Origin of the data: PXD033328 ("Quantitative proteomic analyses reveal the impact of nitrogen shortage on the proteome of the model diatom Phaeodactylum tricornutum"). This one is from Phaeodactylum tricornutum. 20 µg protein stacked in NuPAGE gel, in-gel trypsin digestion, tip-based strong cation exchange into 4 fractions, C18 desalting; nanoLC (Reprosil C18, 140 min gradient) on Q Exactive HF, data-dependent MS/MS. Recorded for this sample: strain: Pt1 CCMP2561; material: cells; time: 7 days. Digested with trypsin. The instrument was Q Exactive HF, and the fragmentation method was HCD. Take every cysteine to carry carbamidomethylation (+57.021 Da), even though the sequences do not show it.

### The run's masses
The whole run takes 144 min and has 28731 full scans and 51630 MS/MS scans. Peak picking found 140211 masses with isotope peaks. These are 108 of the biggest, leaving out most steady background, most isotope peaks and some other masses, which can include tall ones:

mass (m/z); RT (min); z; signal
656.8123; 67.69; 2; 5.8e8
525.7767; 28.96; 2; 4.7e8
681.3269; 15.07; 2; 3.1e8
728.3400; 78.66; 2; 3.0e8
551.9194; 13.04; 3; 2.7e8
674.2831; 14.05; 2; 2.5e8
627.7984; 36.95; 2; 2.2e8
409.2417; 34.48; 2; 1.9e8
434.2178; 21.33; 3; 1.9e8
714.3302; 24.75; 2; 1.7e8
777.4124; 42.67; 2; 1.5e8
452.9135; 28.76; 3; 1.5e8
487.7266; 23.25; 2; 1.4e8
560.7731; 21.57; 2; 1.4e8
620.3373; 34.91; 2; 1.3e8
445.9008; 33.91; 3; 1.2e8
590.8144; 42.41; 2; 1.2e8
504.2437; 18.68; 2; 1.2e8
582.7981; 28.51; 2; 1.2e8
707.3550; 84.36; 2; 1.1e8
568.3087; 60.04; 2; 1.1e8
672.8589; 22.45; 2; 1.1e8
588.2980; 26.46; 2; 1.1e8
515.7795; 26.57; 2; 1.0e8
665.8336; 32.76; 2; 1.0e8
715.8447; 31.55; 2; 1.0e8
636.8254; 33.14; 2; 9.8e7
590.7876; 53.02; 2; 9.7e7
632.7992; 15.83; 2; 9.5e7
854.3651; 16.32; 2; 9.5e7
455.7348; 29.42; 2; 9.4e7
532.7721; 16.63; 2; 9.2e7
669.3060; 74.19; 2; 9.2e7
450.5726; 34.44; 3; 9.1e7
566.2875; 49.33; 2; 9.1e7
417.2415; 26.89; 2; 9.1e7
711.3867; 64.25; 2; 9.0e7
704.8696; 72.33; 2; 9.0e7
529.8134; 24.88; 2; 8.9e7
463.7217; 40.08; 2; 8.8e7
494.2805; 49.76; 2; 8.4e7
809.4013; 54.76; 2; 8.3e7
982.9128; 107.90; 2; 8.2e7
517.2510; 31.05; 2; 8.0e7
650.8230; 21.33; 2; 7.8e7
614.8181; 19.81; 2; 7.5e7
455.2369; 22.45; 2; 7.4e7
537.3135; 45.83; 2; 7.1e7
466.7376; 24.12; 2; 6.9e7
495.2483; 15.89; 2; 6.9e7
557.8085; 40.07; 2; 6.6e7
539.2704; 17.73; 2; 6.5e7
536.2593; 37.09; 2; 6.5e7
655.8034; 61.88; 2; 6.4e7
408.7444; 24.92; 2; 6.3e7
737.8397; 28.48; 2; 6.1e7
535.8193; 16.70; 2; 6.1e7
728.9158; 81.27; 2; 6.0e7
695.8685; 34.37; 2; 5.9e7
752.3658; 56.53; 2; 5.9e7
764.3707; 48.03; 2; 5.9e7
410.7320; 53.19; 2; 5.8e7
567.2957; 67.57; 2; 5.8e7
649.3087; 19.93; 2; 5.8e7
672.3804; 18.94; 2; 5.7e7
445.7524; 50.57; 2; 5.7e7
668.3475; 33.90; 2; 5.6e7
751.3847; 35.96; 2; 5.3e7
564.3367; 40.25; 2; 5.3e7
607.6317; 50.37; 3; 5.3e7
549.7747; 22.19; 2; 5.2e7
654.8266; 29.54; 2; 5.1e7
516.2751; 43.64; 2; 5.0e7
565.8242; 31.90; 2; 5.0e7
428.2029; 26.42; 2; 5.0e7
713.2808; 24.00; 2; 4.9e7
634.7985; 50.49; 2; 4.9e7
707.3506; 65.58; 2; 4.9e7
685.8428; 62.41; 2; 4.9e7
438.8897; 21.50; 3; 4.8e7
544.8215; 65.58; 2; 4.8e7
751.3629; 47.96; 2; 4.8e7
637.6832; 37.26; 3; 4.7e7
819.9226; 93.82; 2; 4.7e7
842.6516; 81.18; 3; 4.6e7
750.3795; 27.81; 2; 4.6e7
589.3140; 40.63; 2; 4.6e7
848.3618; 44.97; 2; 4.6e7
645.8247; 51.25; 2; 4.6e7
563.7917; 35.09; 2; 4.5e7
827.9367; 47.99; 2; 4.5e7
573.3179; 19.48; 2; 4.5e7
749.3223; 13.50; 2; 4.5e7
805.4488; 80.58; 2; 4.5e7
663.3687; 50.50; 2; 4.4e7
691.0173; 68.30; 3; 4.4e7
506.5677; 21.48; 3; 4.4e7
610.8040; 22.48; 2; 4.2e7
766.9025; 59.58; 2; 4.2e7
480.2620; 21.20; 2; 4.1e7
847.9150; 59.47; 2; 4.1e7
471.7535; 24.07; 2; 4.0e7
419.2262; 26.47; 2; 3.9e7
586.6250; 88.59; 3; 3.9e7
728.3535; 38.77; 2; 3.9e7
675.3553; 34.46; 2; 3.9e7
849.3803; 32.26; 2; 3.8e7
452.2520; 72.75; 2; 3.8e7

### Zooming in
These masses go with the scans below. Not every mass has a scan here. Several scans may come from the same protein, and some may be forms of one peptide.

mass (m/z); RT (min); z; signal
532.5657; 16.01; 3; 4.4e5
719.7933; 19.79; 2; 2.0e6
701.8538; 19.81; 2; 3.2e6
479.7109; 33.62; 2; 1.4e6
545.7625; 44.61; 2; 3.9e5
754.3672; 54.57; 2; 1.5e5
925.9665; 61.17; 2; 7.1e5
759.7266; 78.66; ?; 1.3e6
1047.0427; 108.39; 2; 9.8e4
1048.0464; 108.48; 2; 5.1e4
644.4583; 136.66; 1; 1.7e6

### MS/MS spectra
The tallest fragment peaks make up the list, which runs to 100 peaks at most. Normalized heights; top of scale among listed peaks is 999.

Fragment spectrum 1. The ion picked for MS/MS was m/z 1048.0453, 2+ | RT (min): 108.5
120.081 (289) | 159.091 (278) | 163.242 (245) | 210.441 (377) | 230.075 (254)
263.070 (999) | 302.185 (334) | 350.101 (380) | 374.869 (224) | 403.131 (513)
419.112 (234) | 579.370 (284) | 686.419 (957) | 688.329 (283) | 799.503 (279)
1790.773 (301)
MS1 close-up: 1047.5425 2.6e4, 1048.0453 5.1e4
Peptide: M[+15.9949]DSALSSSDISALIGLQGALK at M+2
P(correct): 0.60
Fragment assignments:
m/z 263.07: b2
m/z 350.10: b3
m/z 403.13: b4-H2O
m/z 686.42: y7
m/z 799.50: y8

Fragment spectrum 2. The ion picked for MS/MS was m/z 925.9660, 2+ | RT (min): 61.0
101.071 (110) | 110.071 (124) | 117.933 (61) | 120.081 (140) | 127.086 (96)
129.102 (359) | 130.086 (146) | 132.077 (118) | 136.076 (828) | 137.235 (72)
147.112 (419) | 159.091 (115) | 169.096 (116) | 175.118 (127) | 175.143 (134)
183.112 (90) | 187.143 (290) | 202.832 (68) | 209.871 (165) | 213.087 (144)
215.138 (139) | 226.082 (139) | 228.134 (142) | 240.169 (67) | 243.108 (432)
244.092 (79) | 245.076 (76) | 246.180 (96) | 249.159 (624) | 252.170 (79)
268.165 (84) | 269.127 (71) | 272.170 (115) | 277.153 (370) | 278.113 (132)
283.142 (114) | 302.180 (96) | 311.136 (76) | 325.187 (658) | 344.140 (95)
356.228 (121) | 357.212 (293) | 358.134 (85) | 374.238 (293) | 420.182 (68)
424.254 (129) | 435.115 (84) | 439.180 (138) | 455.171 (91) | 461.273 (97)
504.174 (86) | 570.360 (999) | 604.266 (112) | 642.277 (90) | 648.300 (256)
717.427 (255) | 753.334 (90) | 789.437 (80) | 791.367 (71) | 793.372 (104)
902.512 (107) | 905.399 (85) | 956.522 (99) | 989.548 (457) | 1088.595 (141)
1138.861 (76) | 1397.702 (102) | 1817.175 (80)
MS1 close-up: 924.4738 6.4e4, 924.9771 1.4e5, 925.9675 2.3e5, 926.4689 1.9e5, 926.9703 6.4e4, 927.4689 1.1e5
Peptide: IYNQDEVSANFPVQVK
P(correct): 0.99
Fragment assignments:
m/z 101.07: immonium Q
m/z 120.08: immonium F
m/z 129.10: y1-H2O
m/z 130.09: y1-NH3
m/z 136.08: immonium Y
m/z 147.11: y1
m/z 228.13: internal VQ
m/z 243.11: internal NQ
m/z 244.09: internal QD
m/z 245.08: internal DE
m/z 246.18: y2
m/z 249.16: a2
m/z 277.15: b2
m/z 278.11: internal YN
m/z 325.19: internal PVQ
m/z 356.23: y3-H2O
m/z 357.21: y3-NH3
m/z 358.13: internal NQD
m/z 374.24: y3
m/z 424.25: internal PVQV
m/z 570.36: y5
m/z 717.43: y6
m/z 902.51: y8
m/z 989.55: y9
m/z 1088.60: y10

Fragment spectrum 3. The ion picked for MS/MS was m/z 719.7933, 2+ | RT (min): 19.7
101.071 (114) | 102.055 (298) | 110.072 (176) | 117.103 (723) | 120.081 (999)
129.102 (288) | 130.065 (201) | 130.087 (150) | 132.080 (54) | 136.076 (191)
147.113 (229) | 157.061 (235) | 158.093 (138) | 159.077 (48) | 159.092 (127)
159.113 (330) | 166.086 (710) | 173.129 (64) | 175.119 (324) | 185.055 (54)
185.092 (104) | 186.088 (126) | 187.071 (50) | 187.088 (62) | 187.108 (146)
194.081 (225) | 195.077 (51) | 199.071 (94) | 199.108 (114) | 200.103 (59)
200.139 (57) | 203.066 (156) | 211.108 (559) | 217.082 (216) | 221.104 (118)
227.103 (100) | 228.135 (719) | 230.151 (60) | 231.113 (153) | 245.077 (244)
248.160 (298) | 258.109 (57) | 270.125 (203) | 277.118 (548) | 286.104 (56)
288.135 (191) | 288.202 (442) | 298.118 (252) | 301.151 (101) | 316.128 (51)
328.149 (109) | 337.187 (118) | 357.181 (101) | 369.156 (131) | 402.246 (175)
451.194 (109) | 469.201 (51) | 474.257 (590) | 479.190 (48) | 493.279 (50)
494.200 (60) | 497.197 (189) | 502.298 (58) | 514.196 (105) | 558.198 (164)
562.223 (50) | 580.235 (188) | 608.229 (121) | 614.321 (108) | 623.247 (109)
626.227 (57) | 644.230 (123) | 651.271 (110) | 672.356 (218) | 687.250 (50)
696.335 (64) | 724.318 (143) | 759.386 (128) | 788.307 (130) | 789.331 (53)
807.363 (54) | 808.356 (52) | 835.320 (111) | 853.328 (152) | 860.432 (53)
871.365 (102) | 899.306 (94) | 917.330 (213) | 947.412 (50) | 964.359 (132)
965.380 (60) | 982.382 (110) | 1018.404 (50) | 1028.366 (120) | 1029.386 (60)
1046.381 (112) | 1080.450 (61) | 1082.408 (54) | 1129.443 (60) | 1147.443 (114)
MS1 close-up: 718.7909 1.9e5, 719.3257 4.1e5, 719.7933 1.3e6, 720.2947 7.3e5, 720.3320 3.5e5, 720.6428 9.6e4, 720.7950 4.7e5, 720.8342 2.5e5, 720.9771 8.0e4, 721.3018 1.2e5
Peptide: VQETEHM[+15.9949]ASDEF
P(correct): 0.99
Fragment assignments:
m/z 101.07: immonium Q
m/z 102.06: immonium E
m/z 110.07: immonium H
m/z 120.08: immonium F
m/z 166.09: y1
m/z 200.14: a2
m/z 211.11: b2-NH3
m/z 228.14: b2
m/z 277.12: y2-H2O
m/z 357.18: b3
m/z 497.20: y4
m/z 696.34: a6
m/z 724.32: b6
m/z 807.36: b7-CH4SO
m/z 871.37: b7
m/z 1082.41: y9

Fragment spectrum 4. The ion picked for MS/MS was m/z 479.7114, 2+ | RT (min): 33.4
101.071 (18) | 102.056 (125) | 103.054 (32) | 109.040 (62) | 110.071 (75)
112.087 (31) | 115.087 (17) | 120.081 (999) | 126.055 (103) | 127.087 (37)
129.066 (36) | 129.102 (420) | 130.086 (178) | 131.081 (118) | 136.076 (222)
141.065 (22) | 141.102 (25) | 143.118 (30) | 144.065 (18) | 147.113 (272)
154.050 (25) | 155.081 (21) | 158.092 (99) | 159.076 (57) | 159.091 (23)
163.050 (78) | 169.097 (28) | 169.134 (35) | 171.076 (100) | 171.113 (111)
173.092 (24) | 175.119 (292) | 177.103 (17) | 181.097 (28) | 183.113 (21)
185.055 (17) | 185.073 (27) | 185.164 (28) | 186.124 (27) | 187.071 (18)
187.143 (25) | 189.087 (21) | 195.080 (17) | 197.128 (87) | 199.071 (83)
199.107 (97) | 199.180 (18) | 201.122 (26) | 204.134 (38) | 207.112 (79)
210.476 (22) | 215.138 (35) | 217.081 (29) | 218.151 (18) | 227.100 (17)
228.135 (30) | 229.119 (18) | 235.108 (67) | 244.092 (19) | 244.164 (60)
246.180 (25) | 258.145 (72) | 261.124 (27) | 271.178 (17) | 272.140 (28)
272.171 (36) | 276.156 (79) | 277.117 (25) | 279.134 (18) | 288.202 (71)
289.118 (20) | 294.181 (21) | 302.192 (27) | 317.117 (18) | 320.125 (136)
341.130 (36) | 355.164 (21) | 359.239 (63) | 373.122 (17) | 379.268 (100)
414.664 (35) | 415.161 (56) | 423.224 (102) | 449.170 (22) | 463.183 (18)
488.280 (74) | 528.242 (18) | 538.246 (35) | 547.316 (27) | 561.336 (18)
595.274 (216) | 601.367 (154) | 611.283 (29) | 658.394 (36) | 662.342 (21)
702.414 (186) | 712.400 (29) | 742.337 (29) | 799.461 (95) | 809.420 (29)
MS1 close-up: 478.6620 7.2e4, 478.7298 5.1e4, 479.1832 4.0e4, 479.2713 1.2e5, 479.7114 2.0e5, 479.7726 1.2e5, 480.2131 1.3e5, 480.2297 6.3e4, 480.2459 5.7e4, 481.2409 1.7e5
Peptide: ESFGDFEK
P(correct): 0.99
Fragment assignments:
m/z 102.06: a1
m/z 120.08: immonium F
m/z 129.10: y1-H2O
m/z 130.09: y1-NH3
m/z 147.11: y1
m/z 189.09: a2
m/z 199.07: b2-H2O
m/z 217.08: b2
m/z 258.15: y2-H2O
m/z 276.16: y2
m/z 320.13: internal FGD
m/z 423.22: y3
m/z 449.17: internal GDFE
m/z 538.25: y4
m/z 595.27: y5
m/z 742.34: y6

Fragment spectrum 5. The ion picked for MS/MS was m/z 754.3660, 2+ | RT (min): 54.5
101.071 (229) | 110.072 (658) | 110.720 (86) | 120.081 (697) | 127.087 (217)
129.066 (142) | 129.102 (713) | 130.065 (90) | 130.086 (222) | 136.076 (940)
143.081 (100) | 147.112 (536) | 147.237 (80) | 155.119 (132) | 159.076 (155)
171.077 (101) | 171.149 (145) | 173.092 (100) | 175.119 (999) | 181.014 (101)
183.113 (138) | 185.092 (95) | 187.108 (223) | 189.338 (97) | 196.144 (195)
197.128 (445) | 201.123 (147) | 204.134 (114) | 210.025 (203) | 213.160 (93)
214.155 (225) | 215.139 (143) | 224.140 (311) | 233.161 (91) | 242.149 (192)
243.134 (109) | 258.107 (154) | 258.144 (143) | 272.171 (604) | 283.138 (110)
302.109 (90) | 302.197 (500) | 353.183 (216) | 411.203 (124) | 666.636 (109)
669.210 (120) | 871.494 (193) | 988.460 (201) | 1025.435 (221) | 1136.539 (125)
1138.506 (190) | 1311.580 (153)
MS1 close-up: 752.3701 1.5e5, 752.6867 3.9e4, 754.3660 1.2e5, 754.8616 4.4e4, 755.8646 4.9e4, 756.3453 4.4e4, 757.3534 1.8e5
Peptide: QLQLSTFCEEPR
P(correct): 0.70
Fragment assignments:
m/z 101.07: a1
m/z 120.08: immonium F
m/z 175.12: y1
m/z 214.16: a2
m/z 224.14: b2-H2O
m/z 242.15: b2
m/z 272.17: y2
m/z 353.18: b3-NH3
m/z 1025.44: y8
m/z 1138.51: y9

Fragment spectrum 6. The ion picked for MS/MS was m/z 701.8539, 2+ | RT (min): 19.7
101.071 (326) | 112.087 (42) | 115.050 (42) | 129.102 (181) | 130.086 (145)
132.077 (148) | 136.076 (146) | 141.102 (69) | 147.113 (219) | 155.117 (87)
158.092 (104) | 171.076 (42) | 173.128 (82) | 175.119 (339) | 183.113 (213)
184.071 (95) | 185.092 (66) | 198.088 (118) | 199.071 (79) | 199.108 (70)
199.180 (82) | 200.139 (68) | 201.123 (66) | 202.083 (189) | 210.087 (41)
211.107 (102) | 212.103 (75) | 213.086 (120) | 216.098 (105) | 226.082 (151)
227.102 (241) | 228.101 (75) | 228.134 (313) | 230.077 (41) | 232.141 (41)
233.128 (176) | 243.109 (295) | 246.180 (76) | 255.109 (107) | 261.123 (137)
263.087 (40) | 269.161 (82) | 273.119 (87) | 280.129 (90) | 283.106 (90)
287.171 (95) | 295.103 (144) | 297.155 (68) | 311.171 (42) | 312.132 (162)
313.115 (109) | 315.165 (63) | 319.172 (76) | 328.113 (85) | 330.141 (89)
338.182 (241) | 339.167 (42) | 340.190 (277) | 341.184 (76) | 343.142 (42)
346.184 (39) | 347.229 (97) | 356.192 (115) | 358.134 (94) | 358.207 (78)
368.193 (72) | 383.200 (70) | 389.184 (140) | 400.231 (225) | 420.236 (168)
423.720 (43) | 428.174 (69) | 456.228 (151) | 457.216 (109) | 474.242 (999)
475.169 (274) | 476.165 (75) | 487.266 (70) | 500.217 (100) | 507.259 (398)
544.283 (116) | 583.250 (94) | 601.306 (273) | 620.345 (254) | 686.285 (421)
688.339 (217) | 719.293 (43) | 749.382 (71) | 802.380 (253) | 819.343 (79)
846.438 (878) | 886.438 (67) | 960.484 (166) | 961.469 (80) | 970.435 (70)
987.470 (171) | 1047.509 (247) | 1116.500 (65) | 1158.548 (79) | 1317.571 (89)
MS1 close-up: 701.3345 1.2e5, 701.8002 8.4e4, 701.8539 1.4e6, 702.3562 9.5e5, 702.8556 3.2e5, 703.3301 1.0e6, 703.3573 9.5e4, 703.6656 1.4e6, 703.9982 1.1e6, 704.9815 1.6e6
Peptide: INQSNPEICTVK
P(correct): 0.99
Fragment assignments:
m/z 101.07: immonium Q
m/z 129.10: y1-H2O
m/z 130.09: y1-NH3
m/z 147.11: y1
m/z 200.14: a2
m/z 211.11: b2-NH3
m/z 228.13: b2
m/z 246.18: y2
m/z 312.13: internal NQS-H2O
m/z 330.14: internal NQS
m/z 338.18: b3-H2O
m/z 339.17: b3-NH3
m/z 347.23: y3
m/z 356.19: b3
m/z 423.72: y7^2
m/z 428.17: internal SNPE
m/z 500.22: internal PEIC
m/z 507.26: y4
m/z 620.35: y5
m/z 749.38: y6
m/z 846.44: y7
m/z 960.48: y8
m/z 1047.51: y9
m/z 1158.55: y10-NH3

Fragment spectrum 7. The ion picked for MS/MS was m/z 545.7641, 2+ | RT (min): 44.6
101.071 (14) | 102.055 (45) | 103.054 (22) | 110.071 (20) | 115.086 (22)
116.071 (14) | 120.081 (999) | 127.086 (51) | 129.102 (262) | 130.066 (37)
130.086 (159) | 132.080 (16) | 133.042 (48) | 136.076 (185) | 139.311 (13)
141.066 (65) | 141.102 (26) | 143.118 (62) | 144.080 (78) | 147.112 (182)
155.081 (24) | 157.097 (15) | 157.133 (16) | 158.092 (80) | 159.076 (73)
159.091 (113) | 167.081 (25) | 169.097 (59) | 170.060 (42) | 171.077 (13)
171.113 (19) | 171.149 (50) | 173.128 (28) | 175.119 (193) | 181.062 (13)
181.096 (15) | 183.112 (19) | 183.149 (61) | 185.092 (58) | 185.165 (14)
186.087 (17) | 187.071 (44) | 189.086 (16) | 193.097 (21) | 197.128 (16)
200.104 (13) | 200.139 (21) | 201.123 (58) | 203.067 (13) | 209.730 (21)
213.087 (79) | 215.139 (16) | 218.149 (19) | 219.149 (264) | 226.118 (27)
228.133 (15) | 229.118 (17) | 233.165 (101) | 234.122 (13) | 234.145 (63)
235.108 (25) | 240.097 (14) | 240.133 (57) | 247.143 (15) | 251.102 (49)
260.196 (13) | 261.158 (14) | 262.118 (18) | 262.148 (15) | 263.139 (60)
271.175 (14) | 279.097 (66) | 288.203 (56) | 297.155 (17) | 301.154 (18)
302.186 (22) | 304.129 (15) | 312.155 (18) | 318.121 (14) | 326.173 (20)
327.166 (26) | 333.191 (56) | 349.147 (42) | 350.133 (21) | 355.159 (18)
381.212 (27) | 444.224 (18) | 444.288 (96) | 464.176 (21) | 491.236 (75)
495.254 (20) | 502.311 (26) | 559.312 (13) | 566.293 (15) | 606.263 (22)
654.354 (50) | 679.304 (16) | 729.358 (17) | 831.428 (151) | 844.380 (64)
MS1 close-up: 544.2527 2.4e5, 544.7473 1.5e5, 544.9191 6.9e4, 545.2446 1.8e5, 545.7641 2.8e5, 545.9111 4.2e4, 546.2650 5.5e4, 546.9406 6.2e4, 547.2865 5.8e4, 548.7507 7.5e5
Peptide: FVDYANFSK
P(correct): 0.99
Fragment assignments:
m/z 120.08: immonium F
m/z 129.10: y1-H2O
m/z 130.09: y1-NH3
m/z 136.08: immonium Y
m/z 147.11: y1
m/z 219.15: a2
m/z 234.15: y2
m/z 247.14: b2
m/z 349.15: internal YAN
m/z 350.13: internal DYA
m/z 381.21: y3
m/z 464.18: internal DYAN
m/z 495.25: y4
m/z 566.29: y5
m/z 729.36: y6
m/z 844.38: y7

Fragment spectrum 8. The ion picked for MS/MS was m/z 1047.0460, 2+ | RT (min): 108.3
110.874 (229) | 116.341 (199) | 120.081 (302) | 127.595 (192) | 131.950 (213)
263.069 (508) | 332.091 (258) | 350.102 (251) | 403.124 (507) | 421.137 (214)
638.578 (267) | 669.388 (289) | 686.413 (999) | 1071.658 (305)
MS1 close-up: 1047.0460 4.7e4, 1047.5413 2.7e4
Peptide: M[+15.9949]DSALSSSDISALIGLQGALK
P(correct): 0.60
Fragment assignments:
m/z 263.07: b2
m/z 332.09: b3-H2O
m/z 350.10: b3
m/z 403.12: b4-H2O
m/z 421.14: b4
m/z 669.39: y7-NH3
m/z 686.41: y7

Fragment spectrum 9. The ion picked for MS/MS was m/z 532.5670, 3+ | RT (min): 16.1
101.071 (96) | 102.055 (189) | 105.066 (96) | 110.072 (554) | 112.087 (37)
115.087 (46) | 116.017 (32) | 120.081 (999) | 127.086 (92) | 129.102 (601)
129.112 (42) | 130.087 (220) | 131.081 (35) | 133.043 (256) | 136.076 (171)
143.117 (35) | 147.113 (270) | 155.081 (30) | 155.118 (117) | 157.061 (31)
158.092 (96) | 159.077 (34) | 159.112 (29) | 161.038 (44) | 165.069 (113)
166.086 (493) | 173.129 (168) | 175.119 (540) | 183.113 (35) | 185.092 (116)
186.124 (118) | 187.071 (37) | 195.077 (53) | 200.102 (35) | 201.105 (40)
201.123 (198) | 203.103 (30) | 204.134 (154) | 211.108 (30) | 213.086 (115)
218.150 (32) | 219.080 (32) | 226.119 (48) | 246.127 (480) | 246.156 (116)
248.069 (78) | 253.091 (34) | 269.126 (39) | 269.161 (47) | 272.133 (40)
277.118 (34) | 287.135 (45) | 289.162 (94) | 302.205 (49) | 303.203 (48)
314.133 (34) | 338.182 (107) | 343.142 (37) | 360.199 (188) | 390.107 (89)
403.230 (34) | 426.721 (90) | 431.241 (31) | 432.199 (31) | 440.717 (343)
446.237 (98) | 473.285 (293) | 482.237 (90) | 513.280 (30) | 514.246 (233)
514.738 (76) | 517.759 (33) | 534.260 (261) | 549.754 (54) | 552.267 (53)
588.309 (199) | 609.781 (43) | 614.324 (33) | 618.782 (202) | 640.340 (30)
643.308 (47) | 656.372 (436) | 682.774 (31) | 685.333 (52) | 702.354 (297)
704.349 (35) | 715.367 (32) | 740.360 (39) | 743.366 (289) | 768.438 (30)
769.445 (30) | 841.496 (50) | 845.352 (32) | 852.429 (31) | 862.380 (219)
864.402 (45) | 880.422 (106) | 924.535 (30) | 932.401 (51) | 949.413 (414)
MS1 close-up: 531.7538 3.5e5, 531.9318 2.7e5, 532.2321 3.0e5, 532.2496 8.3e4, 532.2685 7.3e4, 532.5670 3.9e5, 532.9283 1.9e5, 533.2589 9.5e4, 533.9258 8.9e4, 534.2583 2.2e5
Peptide: RVQETEHM[+15.9949]ASDEF at M+1
P(correct): 0.98
Fragment assignments:
m/z 101.07: immonium Q
m/z 102.06: immonium E
m/z 110.07: immonium H
m/z 112.09: immonium R-NH3
m/z 120.08: b2-NH3^2
m/z 129.11: a1
m/z 166.09: y1
m/z 277.12: y2-H2O
m/z 432.20: b7-NH3^2
m/z 440.72: b7^2
m/z 513.28: b4
m/z 549.75: b9^2
m/z 614.32: b5
m/z 743.37: b6
m/z 852.43: a7
m/z 880.42: b7

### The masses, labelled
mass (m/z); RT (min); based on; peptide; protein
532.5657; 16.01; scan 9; RVQETEHM[+15.9949]ASDEF at M+1; Mesencephalic astrocyte-derived neurotrophic factor homolog (B7FQL4)
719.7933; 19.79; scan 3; VQETEHM[+15.9949]ASDEF; Mesencephalic astrocyte-derived neurotrophic factor homolog (B7FQL4)
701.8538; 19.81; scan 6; INQSNPEICTVK; Mesencephalic astrocyte-derived neurotrophic factor homolog (B7FQL4)
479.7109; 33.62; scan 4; ESFGDFEK; mnsod
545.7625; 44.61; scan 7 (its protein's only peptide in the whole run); FVDYANFSK; PPM-type phosphatase domain-containing protein (A0A8J9SE63) (rests on one peptide)
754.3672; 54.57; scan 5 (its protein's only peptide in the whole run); QLQLSTFCEEPR (uncertain); Pyridine nucleotide-disulfide oxidoreductase domain-containing protein 1 (A0A8J9TG59), if the peptide is right (rests on one peptide)
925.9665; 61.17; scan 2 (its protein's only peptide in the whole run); IYNQDEVSANFPVQVK; Uncharacterized protein (A0A8J9T5Q5) (rests on one peptide)
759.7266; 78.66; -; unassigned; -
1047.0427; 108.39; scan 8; M[+15.9949]DSALSSSDISALIGLQGALK (uncertain); mnsod, if the peptide is right
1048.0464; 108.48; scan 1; M[+15.9949]DSALSSSDISALIGLQGALK at M+2 (uncertain); mnsod, if the peptide is right
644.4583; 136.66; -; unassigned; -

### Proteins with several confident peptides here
- Scans 3, 6 and 9: 3 peptides of Mesencephalic astrocyte-derived neurotrophic factor homolog (PHATRDRAFT_32237, B7FQL4). These scans cover residues 192-203 and 247-259 of its 259 residues.